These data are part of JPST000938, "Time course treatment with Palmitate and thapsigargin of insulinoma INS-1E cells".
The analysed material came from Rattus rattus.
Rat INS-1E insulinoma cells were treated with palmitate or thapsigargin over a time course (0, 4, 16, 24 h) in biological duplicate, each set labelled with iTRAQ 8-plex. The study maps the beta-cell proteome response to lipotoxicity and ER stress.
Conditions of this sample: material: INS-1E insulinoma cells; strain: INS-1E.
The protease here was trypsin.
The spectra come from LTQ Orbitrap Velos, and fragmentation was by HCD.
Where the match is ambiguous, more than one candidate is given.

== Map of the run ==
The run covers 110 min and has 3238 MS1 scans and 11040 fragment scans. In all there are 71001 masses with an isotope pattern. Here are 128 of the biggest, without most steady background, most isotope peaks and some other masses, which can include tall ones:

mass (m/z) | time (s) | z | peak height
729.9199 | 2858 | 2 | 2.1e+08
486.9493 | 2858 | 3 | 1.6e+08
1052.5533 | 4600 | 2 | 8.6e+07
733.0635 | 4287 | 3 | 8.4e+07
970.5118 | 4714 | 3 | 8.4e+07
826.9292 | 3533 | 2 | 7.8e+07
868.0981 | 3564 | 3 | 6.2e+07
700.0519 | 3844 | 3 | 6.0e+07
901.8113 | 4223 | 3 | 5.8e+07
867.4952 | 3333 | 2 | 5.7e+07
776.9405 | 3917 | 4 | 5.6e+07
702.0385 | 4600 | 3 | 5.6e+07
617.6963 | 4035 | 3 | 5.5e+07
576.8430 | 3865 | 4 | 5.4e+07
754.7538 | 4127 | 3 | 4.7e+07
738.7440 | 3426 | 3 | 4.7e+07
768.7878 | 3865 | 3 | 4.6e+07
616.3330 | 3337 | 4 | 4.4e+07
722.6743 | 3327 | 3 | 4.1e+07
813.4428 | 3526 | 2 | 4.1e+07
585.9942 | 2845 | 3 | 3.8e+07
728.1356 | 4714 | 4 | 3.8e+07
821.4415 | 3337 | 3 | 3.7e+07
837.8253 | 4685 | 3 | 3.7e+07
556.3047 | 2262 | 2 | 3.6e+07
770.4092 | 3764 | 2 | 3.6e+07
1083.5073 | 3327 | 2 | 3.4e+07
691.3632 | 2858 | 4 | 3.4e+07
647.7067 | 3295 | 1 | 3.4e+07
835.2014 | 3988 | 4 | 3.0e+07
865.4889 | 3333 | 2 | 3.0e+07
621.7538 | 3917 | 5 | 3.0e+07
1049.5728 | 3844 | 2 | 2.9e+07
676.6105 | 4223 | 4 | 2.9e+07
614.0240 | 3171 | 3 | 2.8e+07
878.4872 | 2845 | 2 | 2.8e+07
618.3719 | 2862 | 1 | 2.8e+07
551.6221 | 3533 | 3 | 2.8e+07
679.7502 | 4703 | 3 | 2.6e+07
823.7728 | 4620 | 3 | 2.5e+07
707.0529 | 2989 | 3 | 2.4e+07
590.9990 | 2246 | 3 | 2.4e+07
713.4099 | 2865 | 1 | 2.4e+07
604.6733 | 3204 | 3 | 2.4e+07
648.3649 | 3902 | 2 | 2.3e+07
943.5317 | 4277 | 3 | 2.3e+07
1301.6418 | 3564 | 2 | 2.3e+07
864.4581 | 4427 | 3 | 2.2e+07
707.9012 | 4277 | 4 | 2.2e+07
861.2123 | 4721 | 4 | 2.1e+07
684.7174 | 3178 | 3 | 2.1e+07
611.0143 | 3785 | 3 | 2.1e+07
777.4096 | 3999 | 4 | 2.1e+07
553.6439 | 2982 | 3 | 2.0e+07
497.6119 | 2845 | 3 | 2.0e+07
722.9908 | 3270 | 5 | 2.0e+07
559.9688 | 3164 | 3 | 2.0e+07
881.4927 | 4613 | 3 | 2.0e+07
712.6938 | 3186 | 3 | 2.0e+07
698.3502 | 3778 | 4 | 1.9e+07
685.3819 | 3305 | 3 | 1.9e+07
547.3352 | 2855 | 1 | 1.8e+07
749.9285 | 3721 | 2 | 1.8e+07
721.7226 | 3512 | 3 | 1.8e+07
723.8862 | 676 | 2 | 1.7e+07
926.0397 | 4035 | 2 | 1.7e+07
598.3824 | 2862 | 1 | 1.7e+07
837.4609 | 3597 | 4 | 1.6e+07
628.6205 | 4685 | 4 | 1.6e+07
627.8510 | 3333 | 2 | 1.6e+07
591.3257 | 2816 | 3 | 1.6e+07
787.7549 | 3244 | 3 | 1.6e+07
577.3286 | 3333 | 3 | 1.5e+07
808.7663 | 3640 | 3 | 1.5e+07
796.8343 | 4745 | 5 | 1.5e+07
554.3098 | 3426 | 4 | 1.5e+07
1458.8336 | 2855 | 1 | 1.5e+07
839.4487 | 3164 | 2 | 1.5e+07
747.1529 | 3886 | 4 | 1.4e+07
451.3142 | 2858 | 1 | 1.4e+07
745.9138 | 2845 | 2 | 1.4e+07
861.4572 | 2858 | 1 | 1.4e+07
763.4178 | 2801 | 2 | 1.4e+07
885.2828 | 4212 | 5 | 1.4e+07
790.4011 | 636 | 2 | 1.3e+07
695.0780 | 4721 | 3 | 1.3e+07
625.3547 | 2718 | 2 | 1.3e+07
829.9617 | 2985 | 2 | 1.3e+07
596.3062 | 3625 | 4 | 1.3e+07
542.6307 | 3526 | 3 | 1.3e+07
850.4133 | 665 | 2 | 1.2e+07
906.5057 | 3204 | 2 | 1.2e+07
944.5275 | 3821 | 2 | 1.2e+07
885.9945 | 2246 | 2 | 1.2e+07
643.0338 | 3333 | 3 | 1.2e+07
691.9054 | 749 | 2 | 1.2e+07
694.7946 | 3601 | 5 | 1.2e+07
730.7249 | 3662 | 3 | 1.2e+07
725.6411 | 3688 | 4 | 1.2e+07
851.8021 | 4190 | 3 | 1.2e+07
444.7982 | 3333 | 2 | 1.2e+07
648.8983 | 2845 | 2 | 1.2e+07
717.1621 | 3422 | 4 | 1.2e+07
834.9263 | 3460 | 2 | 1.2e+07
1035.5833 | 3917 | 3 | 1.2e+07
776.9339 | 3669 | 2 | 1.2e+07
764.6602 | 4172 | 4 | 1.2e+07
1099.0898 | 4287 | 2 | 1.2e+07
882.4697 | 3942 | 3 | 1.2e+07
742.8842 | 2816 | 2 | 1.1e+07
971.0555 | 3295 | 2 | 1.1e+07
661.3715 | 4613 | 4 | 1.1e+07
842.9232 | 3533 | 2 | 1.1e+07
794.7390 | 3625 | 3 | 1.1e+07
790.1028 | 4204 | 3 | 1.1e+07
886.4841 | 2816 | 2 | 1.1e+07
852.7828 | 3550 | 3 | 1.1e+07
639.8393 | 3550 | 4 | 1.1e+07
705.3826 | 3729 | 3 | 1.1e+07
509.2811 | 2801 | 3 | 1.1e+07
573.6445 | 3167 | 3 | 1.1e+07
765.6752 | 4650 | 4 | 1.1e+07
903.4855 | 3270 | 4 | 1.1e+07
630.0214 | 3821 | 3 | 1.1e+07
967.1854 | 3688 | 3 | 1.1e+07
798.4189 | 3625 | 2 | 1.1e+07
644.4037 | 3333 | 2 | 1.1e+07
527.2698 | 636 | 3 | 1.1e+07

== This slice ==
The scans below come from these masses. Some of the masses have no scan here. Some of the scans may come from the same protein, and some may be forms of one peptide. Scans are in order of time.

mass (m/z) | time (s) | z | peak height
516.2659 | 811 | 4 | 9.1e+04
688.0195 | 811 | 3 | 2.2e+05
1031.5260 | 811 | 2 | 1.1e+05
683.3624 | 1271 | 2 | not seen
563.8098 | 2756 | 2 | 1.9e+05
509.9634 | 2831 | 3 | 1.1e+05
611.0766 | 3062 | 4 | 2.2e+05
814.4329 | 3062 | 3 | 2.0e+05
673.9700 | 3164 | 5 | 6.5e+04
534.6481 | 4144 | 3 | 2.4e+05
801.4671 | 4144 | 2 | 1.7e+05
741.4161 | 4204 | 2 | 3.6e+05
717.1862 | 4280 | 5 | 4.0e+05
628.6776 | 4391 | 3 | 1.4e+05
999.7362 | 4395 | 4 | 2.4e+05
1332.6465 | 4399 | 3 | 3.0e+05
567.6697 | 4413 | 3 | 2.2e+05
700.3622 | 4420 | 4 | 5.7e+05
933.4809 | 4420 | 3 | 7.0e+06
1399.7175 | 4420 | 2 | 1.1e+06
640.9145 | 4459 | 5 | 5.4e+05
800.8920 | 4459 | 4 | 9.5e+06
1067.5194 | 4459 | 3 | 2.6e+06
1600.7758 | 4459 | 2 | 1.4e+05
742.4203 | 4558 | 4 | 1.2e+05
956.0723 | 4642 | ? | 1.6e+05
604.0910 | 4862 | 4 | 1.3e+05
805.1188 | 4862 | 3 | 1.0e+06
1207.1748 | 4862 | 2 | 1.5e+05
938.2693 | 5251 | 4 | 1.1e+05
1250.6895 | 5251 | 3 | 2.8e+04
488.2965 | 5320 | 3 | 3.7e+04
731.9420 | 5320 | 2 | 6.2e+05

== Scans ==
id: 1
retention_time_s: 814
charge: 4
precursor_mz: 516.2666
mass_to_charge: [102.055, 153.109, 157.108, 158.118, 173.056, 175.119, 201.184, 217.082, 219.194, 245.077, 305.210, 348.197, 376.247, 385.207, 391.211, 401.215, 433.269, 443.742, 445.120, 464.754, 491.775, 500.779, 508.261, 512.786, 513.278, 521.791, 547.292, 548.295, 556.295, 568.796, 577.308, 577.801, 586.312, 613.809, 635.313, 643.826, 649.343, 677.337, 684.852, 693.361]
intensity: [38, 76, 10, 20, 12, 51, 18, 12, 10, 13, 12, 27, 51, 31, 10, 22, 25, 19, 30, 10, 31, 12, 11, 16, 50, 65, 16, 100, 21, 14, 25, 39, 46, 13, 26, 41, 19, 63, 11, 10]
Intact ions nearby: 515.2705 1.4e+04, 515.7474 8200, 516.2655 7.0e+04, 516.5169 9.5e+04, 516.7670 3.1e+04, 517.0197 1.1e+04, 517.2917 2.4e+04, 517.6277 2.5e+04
Putative peptide: [iTRAQ8plex]-AGDEVDEPSERERLR
How sure: almost certain
Source protein: Zinc finger protein 512 (Zfp512, A0A8I6A0X6, Rattus norvegicus)
Peak annotations: immonium E at 102.055, y(1)-H2O at 157.108, int GD at 173.056, y(1) at 175.119, int SE at 217.082, int DE at 245.077, whole tag at 305.210, y(8)+++ at 348.197, b(1) at 376.247, y(9)+++ at 391.211, b(2) at 433.269, y(7)-NH3++ at 464.754, y(8)-H2O++ at 512.786, y(8)-NH3++ at 513.278, y(8)++ at 521.791, b(3) at 548.295, y(9)-H2O++ at 577.308, y(9)-NH3++ at 577.801, y(9)++ at 586.312, y(10)-NH3++ at 635.313, y(10)++ at 643.826, a(4) at 649.343, b(4) at 677.337, y(11)-NH3++ at 684.852, y(11)++ at 693.361

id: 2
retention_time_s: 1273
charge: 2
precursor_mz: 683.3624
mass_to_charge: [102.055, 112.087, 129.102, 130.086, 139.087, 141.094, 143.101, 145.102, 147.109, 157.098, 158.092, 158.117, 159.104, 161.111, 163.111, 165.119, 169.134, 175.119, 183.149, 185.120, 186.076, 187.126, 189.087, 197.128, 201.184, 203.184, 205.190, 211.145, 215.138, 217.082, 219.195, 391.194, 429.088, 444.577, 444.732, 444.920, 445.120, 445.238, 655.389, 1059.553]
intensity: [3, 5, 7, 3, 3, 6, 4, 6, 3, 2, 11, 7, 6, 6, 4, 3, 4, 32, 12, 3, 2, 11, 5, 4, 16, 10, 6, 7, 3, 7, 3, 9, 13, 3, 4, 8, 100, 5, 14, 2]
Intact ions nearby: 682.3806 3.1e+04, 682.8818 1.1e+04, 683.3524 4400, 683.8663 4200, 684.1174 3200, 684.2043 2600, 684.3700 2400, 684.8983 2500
Putative peptide: no reliable match

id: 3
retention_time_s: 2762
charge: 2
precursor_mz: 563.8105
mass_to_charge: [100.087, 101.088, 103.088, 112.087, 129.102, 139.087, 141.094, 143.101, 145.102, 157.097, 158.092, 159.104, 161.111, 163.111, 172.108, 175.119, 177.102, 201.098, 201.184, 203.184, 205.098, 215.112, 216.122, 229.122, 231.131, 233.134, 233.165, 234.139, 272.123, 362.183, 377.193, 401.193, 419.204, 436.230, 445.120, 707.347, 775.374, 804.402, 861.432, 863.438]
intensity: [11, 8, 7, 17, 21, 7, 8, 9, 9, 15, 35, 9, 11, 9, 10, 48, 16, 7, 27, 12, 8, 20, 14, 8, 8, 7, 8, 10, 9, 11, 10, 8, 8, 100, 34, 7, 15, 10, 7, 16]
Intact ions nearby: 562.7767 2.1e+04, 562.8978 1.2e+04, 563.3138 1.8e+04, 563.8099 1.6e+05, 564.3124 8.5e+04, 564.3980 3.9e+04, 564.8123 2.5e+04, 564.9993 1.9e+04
Putative peptide: unidentified

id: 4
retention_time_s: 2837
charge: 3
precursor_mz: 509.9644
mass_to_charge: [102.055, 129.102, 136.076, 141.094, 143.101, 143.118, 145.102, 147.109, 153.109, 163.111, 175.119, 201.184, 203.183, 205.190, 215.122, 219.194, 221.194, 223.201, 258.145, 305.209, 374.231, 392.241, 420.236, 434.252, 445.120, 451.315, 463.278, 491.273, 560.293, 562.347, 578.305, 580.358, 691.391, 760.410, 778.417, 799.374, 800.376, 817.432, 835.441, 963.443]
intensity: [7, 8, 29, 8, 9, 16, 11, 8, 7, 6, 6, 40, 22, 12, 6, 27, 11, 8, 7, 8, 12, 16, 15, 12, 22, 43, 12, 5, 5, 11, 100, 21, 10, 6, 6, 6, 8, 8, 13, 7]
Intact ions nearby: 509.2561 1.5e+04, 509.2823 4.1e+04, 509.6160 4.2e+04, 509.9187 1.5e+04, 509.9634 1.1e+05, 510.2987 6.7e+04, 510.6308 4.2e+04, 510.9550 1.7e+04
Putative peptide: [iTRAQ8plex]-SADLSGLEK[iTRAQ8plex]
How sure: almost certain
Source protein: Laminin subunit beta 3 (Lamb3, A0ABK0LR79, Rattus norvegicus)
Peak annotations: immonium E at 102.055, int LSG at 258.145, whole tag at 305.209, b(1) at 392.241, y(1) at 451.315, b(2) at 463.278, b(3)-H2O at 560.293, y(2)-H2O at 562.347, b(3) at 578.305, y(2) at 580.358, b(4) at 691.391, b(5)-H2O at 760.410, b(5) at 778.417, b(6)-H2O at 817.432, b(6) at 835.441

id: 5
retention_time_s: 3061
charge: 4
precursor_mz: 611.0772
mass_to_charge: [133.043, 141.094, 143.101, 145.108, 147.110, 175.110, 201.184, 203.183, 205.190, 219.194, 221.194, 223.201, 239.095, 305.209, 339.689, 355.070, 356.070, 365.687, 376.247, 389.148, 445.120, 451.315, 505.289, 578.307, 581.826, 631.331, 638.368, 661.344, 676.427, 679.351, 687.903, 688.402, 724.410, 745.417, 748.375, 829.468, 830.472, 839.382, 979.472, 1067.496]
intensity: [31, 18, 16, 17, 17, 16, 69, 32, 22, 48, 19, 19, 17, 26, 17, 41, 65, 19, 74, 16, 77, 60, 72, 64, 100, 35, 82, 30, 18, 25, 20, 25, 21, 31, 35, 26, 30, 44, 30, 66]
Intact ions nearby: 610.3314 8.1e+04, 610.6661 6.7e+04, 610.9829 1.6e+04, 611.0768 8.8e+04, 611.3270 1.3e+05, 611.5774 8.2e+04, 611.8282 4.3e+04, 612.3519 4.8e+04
Putative peptide: [iTRAQ8plex]-ASDTC[Carbamidomethyl]LDVIGGRDTPGAK[iTRAQ8plex]
How sure: almost certain
Source protein: Crystallin beta-gamma domain containing 3 (Crybg3, M0RDY6, Rattus norvegicus)
Peak annotations: immonium C(cam) at 133.043, whole tag at 305.209, b(1) at 376.247, int C[Carbamidomethyl]LD at 389.148, y(1) at 451.315, b(3) at 578.307, y(9)++ at 581.826, y(10)++ at 638.368, b(4)-H2O at 661.344, y(4) at 676.427, b(4) at 679.351, y(11)++ at 687.903, y(11)++ isotope at 688.402, y(12)++ at 745.417, b(5) at 839.382, b(7) at 1067.496

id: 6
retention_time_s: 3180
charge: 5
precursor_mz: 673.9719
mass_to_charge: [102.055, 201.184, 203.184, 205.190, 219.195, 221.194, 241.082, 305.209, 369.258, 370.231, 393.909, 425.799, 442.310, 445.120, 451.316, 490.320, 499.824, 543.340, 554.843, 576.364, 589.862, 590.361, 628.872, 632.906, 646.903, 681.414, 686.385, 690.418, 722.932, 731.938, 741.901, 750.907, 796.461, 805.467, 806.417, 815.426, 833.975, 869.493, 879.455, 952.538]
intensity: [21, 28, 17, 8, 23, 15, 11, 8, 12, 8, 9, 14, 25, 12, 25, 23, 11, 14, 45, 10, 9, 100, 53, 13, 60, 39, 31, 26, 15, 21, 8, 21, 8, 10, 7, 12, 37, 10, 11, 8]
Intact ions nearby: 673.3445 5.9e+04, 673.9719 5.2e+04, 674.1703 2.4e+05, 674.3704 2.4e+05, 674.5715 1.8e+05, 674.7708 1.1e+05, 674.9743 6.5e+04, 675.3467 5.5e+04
Putative peptide: [iTRAQ8plex]-K[iTRAQ8plex]LEEALSTEGAEENGNSDK[iTRAQ8plex]K[iTRAQ8plex]
How sure: almost certain
Source protein: Protein phosphatase 1G (Ppm1g, F1LNI5, Rattus norvegicus)
Peak annotations: immonium E at 102.055, whole tag at 305.209, b(1)++ at 369.258, b(2)++ at 425.799, y(2)++ at 442.310, y(1) at 451.316, b(3)++ at 490.320, y(3)++ at 499.824, y(4)++ at 543.340, b(4)++ at 554.843, b(5)++ at 590.361, y(6)++ at 628.872, b(6)++ at 646.903, b(7)-H2O++ at 681.414, b(7)++ at 690.418, b(8)-H2O++ at 731.938, y(8)-NH3++ at 741.901, b(9)-H2O++ at 796.461, b(9)++ at 805.467, y(9)-NH3++ at 806.417, b(10)++ at 833.975, b(11)++ at 869.493

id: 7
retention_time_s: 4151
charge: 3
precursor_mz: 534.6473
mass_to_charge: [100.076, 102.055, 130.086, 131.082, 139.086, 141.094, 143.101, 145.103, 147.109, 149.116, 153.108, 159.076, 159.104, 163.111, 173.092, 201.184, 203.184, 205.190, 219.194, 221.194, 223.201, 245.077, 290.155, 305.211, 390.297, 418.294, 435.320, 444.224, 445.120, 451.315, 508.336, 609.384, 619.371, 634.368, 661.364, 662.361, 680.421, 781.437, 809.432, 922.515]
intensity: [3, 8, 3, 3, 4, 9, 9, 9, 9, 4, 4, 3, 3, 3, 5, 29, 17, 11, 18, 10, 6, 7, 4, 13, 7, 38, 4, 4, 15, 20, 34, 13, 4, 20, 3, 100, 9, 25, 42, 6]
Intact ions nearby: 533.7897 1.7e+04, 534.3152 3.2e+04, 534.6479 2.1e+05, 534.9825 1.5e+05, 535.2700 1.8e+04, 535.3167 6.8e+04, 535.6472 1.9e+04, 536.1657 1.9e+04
Putative peptide: [iTRAQ8plex]-IDEFLATGK[iTRAQ8plex]
How sure: almost certain
Source protein: DNA polymerase beta (Polb, P06766, Rattus norvegicus)
Peak annotations: immonium E at 102.055, int TG-CO at 131.082, int TG at 159.076, int AT at 173.092, int DE at 245.077, whole tag at 305.211, a(1) at 390.297, b(1) at 418.294, y(1) at 451.315, y(2) at 508.336, y(3) at 609.384, a(3) at 634.368, b(3) at 662.361, y(4) at 680.421, a(4) at 781.437, b(4) at 809.432, b(5) at 922.515

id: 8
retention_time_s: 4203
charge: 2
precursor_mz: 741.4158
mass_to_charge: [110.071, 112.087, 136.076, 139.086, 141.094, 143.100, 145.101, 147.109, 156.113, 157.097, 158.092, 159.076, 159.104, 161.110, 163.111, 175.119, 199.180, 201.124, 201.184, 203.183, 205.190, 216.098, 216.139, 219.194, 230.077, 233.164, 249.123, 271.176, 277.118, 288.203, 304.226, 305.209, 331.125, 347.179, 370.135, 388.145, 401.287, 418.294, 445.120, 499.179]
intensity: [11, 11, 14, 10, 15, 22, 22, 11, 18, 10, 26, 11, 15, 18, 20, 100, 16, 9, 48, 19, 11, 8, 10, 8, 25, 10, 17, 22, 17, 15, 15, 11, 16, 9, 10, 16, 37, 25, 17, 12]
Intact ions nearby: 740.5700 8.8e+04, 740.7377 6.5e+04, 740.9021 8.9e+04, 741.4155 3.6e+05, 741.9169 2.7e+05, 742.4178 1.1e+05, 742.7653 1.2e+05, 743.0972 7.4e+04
Putative peptide: [iTRAQ8plex]-IFEGTNDILR
How sure: highly likely
Source protein: Very long-chain specific acyl-CoA dehydrogenase, mitochondrial (Acadvl, P45953, Rattus norvegicus)
Peak annotations: immonium R-NH3 at 112.087, y(1)-NH3 at 158.092, y(1) at 175.119, y(2)-NH3 at 271.176, y(2) at 288.203, whole tag at 305.209, int TND at 331.125, int GTND at 388.145, y(3) at 401.287, b(1) at 418.294

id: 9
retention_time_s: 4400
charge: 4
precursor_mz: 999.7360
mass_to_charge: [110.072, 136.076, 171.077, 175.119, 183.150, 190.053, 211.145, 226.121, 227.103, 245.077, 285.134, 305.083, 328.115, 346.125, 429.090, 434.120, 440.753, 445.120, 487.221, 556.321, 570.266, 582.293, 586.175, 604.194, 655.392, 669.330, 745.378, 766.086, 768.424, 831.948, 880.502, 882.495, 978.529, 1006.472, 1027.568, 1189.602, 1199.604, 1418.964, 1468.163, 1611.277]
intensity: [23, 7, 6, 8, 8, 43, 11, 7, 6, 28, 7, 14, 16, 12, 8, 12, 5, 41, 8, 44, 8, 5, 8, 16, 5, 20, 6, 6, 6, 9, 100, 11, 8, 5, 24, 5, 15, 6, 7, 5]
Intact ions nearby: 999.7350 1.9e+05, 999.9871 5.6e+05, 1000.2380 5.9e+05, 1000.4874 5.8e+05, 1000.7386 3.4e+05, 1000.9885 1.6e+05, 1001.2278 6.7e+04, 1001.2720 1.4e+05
Putative peptide: [Acetyl]-M[Oxidation]DETSPLVSPERAQPPEYTFPSVSGAHFPQVPGGAVR
How sure: highly likely
Source protein: Phosphatidylinositol 4-kinase type 2-alpha (Pi4k2a, Q99M64, Rattus norvegicus)
Peak annotations: immonium H at 110.072, immonium Y at 136.076, y(1) at 175.119, int PL-CO at 183.150, b(1) at 190.053, int PL at 211.145, int QP at 226.121, int PE at 227.103, int DE at 245.077, int HF at 285.134, b(2) at 305.083, int DET-H2O at 328.115, int DET at 346.125, b(3) at 434.120, y(9)++ at 440.753, int PPEY at 487.221, y(6) at 556.321, int PERAQ at 582.293, b(5)-H2O at 604.194, y(7) at 655.392, y(17)++ at 831.948, y(9) at 880.502, y(10) at 1027.568

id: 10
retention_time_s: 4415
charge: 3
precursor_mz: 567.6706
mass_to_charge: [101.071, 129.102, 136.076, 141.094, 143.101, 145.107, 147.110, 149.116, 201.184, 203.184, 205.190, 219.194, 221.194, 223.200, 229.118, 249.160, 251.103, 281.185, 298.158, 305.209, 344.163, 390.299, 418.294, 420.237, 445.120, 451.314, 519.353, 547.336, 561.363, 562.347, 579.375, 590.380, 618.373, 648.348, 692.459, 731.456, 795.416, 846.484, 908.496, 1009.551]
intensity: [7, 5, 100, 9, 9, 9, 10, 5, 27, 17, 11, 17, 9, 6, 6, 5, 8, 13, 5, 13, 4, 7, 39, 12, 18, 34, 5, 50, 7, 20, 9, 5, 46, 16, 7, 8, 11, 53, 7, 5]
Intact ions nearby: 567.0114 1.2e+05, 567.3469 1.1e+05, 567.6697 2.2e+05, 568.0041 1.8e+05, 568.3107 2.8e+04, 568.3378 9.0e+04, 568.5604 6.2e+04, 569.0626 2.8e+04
Putative peptide: [iTRAQ8plex]-LEALDYLQK[iTRAQ8plex]
How sure: almost certain
Source protein: PHD finger protein 20-like protein 1 (Phf20l1, Q4V9H5, Rattus norvegicus)
Peak annotations: immonium Q at 101.071, immonium Y at 136.076, int LD at 229.118, whole tag at 305.209, a(1) at 390.299, b(1) at 418.294, y(1) at 451.314, b(2) at 547.336, y(2)-H2O at 561.363, y(2)-NH3 at 562.347, y(2) at 579.375, a(3) at 590.380, b(3) at 618.373, y(3) at 692.459, b(4) at 731.456, b(5) at 846.484, b(6) at 1009.551

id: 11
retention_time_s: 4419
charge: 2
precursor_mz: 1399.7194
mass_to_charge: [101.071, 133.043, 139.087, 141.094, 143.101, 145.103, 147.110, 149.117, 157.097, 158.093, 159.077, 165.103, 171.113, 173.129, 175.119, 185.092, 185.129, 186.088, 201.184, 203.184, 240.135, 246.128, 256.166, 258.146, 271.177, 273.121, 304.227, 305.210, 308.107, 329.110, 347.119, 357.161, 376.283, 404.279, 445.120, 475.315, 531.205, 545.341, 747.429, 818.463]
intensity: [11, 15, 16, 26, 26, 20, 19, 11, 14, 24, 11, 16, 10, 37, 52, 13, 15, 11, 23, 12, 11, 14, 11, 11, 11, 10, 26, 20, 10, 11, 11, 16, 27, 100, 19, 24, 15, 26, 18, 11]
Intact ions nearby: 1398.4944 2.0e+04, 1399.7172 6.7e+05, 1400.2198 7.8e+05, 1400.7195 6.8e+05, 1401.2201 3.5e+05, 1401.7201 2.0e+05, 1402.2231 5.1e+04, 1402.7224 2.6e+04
Putative peptide: [iTRAQ8plex]-VASGQALAAFC[Carbamidomethyl]LTEPSSGSDVASIR
How sure: highly likely
Source protein: Very long-chain specific acyl-CoA dehydrogenase, mitochondrial (Acadvl, P45953, Rattus norvegicus)
Peak annotations: immonium Q at 101.071, immonium C(cam) at 133.043, y(1)-NH3 at 158.093, y(1) at 175.119, int VAS-H2O at 240.135, int ALA at 256.166, int VAS at 258.146, y(2)-NH3 at 271.177, int SGQ at 273.121, whole tag at 305.210, int SGSD at 347.119, a(1) at 376.283, b(1) at 404.279, b(2) at 475.315, int PSSGSD at 531.205, y(5) at 545.341, b(5) at 747.429, b(6) at 818.463

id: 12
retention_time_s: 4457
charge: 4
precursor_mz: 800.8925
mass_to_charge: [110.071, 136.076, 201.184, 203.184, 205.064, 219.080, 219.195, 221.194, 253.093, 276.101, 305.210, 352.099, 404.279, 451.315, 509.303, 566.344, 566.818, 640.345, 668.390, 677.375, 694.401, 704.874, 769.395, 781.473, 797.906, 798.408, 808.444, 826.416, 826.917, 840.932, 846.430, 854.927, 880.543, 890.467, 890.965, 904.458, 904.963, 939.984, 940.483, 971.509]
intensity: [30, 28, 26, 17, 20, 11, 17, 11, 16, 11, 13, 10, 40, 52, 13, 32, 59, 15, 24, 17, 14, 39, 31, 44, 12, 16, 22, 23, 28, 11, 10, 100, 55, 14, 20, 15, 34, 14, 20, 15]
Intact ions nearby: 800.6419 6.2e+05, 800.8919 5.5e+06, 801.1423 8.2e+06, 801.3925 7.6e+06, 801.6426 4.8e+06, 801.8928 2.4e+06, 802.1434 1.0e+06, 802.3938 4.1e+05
Putative peptide: [iTRAQ8plex]-VTYLVHDFEEGGGVAM[Oxidation]GM[Oxidation]YNQDK[iTRAQ8plex]
How sure: almost certain
Source protein: Isocitrate dehydrogenase [NADP] cytoplasmic (Idh1, P41562, Rattus norvegicus)
Peak annotations: immonium H at 110.071, immonium Y at 136.076, int M[Oxidation]G at 205.064, int AM[Oxidation] at 219.080, int HD at 253.093, int AM[Oxidation]G at 276.101, whole tag at 305.210, int M[Oxidation]GM[Oxidation] at 352.099, b(1) at 404.279, y(1) at 451.315, b(6)++ at 509.303, y(2) at 566.344, b(7)++ at 566.818, b(8)++ at 640.345, b(3) at 668.390, y(3)-NH3 at 677.375, y(3) at 694.401, b(9)++ at 704.874, b(10)++ at 769.395, b(4) at 781.473, b(11)++ at 797.906, b(11)++ isotope at 798.408, y(4) at 808.444, b(12)++ at 826.416, b(12)++ isotope at 826.917, b(13)++ at 854.927, b(5) at 880.543, b(14)++ at 904.458, b(15)++ at 939.984, b(15)++ isotope at 940.483, y(5) at 971.509

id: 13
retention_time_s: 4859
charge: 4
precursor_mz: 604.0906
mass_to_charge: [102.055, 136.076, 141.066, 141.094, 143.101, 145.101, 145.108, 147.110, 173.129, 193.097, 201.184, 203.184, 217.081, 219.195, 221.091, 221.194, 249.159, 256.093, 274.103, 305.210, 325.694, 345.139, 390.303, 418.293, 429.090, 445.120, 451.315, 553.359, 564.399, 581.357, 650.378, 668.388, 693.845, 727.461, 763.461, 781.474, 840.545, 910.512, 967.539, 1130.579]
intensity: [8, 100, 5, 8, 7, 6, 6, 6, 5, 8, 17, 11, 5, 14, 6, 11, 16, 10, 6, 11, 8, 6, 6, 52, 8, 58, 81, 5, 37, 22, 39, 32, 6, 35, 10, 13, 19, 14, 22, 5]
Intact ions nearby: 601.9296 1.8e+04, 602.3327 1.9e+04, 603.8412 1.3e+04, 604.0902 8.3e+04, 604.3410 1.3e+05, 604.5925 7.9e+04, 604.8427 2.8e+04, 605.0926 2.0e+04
Putative peptide: [iTRAQ8plex]-LYSLEGYGTDAVIYIK[iTRAQ8plex]
How sure: almost certain
Source protein: [Pyruvate dehydrogenase (acetyl-transferring)] kinase isozyme 1, mitochondrial (Pdk1, Q63065, Rattus norvegicus)
Peak annotations: immonium E at 102.055, immonium Y at 136.076, int GY-CO at 193.097, int TD at 217.081, int GY at 221.091, int GTD-H2O at 256.093, int GTD at 274.103, whole tag at 305.210, int GTDA at 345.139, a(1) at 390.303, b(1) at 418.293, y(1) at 451.315, a(2) at 553.359, y(2) at 564.399, b(2) at 581.357, b(3)-H2O at 650.378, b(3) at 668.388, y(3) at 727.461, b(4)-H2O at 763.461, b(4) at 781.474, y(4) at 840.545, b(5) at 910.512, b(6) at 967.539

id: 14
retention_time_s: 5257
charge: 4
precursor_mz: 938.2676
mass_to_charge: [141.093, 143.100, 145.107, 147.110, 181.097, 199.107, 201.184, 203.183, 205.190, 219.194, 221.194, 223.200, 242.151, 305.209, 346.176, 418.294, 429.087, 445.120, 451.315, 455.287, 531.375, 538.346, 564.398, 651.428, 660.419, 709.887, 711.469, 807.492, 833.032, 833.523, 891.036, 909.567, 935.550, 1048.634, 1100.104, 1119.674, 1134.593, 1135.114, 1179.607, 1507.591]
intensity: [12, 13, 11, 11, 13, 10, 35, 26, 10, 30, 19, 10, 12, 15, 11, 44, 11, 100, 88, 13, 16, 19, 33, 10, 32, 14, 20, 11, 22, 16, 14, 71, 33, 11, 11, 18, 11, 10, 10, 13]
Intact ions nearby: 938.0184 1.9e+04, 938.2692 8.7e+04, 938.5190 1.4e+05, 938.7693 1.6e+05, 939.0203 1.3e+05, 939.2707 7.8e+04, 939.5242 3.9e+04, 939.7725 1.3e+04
Putative peptide: [iTRAQ8plex]-LLEFQLALK[iTRAQ8plex]DC[Carbamidomethyl]EEC[Carbamidomethyl]IQLEPTFIK[iTRAQ8plex]
How sure: almost certain
Source protein: Stress-induced-phosphoprotein 1 (Stip1, O35814, Rattus norvegicus)
Peak annotations: int PT-H2O at 181.097, int PT at 199.107, int QL at 242.151, whole tag at 305.209, int PTF at 346.176, b(1) at 418.294, y(1) at 451.315, y(5)++ at 455.287, b(2) at 531.375, y(2) at 564.398, b(3) at 660.419, y(3) at 711.469, b(4) at 807.492, b(9)++ at 833.032, b(9)++ isotope at 833.523, y(5) at 909.567, b(5) at 935.550, b(6) at 1048.634, b(7) at 1119.674, b(14)++ at 1179.607

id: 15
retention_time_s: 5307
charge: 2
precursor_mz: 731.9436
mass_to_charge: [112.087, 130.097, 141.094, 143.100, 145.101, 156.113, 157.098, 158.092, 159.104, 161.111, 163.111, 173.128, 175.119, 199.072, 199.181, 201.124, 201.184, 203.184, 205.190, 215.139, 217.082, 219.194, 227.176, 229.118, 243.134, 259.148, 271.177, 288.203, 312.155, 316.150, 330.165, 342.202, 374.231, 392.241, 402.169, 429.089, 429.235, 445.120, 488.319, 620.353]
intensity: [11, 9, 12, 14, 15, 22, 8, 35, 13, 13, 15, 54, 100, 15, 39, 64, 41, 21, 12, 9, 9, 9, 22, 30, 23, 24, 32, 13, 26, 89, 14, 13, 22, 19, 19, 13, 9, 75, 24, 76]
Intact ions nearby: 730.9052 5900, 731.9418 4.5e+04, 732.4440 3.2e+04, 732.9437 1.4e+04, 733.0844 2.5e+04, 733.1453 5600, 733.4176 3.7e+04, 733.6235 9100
Putative peptide: [iTRAQ8plex]-SLDLIESLLR
How sure: almost certain
Source protein: CCR4-NOT transcription complex, subunit 1 (Cnot1, G3V7M0, Rattus norvegicus)
Peak annotations: immonium R-NH3 at 112.087, y(1)-NH3 at 158.092, y(1) at 175.119, y(2)-NH3 at 271.177, y(2) at 288.203, int IES-H2O at 312.155, int IES at 330.165, int LDL at 342.202, b(1) at 392.241, y(4) at 488.319, b(3) at 620.353

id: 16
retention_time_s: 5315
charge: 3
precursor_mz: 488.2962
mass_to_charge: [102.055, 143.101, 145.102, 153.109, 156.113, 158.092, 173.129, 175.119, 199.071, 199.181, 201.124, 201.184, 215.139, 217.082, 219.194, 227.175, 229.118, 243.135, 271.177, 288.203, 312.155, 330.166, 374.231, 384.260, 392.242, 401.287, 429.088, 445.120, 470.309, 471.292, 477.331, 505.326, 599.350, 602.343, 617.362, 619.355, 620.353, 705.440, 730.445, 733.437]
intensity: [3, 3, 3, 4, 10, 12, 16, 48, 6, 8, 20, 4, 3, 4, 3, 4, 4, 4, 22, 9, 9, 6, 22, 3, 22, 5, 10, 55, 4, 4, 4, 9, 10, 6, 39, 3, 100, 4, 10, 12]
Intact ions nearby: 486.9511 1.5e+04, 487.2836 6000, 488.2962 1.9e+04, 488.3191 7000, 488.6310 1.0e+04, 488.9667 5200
Same neutral mass as scan 15, at another charge and at about the same time. The peaks in common include that scan's b(1), b(3), y(1) and y(2).
Putative peptide: [iTRAQ8plex]-SLDLIESLLR
How sure: almost certain
Source protein: CCR4-NOT transcription complex, subunit 1 (Cnot1, G3V7M0, Rattus norvegicus)
Peak annotations: immonium E at 102.055, y(1)-NH3 at 158.092, int SL-CO at 173.129, y(1) at 175.119, int ES-H2O at 199.071, int LI-CO at 199.181, int SL at 201.124, int IE-CO at 215.139, int ES at 217.082, int LI at 227.175, int LD at 229.118, int IE at 243.135, y(2)-NH3 at 271.177, y(2) at 288.203, int IES-H2O at 312.155, int IES at 330.166, y(3)-NH3 at 384.260, b(1) at 392.242, y(3) at 401.287, y(4)-H2O at 470.309, y(4)-NH3 at 471.292, a(2) at 477.331, b(2) at 505.326, y(5)-H2O at 599.350, b(3)-H2O at 602.343, y(5) at 617.362, b(3) at 620.353, a(4) at 705.440, y(6) at 730.445, b(4) at 733.437

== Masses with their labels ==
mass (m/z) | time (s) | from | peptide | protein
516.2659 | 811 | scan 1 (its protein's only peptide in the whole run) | [iTRAQ8plex]-AGDEVDEPSERERLR | Zfp512 (rests on one peptide)
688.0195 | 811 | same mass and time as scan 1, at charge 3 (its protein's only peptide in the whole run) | [iTRAQ8plex]-AGDEVDEPSERERLR | Zfp512 (rests on one peptide)
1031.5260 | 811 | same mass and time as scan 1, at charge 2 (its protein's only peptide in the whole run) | [iTRAQ8plex]-AGDEVDEPSERERLR | Zfp512 (rests on one peptide)
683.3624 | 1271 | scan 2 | unknown | -
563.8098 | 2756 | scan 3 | unknown | -
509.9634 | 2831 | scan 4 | [iTRAQ8plex]-SADLSGLEK[iTRAQ8plex] | Lamb3
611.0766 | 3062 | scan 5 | [iTRAQ8plex]-ASDTC[Carbamidomethyl]LDVIGGRDTPGAK[iTRAQ8plex] | Crybg3
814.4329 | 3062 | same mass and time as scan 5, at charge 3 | [iTRAQ8plex]-ASDTC[Carbamidomethyl]LDVIGGRDTPGAK[iTRAQ8plex] | Crybg3
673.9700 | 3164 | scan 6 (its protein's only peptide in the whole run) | [iTRAQ8plex]-K[iTRAQ8plex]LEEALSTEGAEENGNSDK[iTRAQ8plex]K[iTRAQ8plex] | Ppm1g (rests on one peptide)
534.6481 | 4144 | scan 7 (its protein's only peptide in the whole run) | [iTRAQ8plex]-IDEFLATGK[iTRAQ8plex] | Polb (rests on one peptide)
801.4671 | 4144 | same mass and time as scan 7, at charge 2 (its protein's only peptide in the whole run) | [iTRAQ8plex]-IDEFLATGK[iTRAQ8plex] | Polb (rests on one peptide)
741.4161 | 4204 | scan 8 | [iTRAQ8plex]-IFEGTNDILR | Acadvl
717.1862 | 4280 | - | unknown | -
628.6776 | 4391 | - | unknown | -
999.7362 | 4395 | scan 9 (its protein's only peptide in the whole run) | [Acetyl]-M[Oxidation]DETSPLVSPERAQPPEYTFPSVSGAHFPQVPGGAVR | Pi4k2a (rests on one peptide)
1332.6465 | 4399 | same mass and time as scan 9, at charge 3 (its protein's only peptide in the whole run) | [Acetyl]-M[Oxidation]DETSPLVSPERAQPPEYTFPSVSGAHFPQVPGGAVR | Pi4k2a (rests on one peptide)
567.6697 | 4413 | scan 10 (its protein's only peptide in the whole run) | [iTRAQ8plex]-LEALDYLQK[iTRAQ8plex] | Phf20l1 (rests on one peptide)
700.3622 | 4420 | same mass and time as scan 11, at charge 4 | [iTRAQ8plex]-VASGQALAAFC[Carbamidomethyl]LTEPSSGSDVASIR | Acadvl
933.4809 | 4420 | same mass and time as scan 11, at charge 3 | [iTRAQ8plex]-VASGQALAAFC[Carbamidomethyl]LTEPSSGSDVASIR | Acadvl
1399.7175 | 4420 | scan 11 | [iTRAQ8plex]-VASGQALAAFC[Carbamidomethyl]LTEPSSGSDVASIR | Acadvl
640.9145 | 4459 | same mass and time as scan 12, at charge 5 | [iTRAQ8plex]-VTYLVHDFEEGGGVAM[Oxidation]GM[Oxidation]YNQDK[iTRAQ8plex] | Idh1
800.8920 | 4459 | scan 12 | [iTRAQ8plex]-VTYLVHDFEEGGGVAM[Oxidation]GM[Oxidation]YNQDK[iTRAQ8plex] | Idh1
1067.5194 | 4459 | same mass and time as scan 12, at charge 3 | [iTRAQ8plex]-VTYLVHDFEEGGGVAM[Oxidation]GM[Oxidation]YNQDK[iTRAQ8plex] | Idh1
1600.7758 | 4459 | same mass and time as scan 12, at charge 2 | [iTRAQ8plex]-VTYLVHDFEEGGGVAM[Oxidation]GM[Oxidation]YNQDK[iTRAQ8plex] | Idh1
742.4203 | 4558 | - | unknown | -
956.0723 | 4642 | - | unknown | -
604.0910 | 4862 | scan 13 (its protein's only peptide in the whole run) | [iTRAQ8plex]-LYSLEGYGTDAVIYIK[iTRAQ8plex] | Pdk1 (rests on one peptide)
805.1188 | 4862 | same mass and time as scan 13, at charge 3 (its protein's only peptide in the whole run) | [iTRAQ8plex]-LYSLEGYGTDAVIYIK[iTRAQ8plex] | Pdk1 (rests on one peptide)
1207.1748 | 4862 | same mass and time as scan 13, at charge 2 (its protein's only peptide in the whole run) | [iTRAQ8plex]-LYSLEGYGTDAVIYIK[iTRAQ8plex] | Pdk1 (rests on one peptide)
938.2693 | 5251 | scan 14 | [iTRAQ8plex]-LLEFQLALK[iTRAQ8plex]DC[Carbamidomethyl]EEC[Carbamidomethyl]IQLEPTFIK[iTRAQ8plex] | Stip1
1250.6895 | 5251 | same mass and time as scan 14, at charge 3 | [iTRAQ8plex]-LLEFQLALK[iTRAQ8plex]DC[Carbamidomethyl]EEC[Carbamidomethyl]IQLEPTFIK[iTRAQ8plex] | Stip1
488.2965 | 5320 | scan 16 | [iTRAQ8plex]-SLDLIESLLR | Cnot1
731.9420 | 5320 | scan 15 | [iTRAQ8plex]-SLDLIESLLR | Cnot1

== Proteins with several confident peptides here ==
- Scans 8 and 11: 2 peptides of Very long-chain specific acyl-CoA dehydrogenase, mitochondrial (Acadvl, P45953, Rattus norvegicus). These scans cover residues 205-229 and 460-469 of its 655 residues.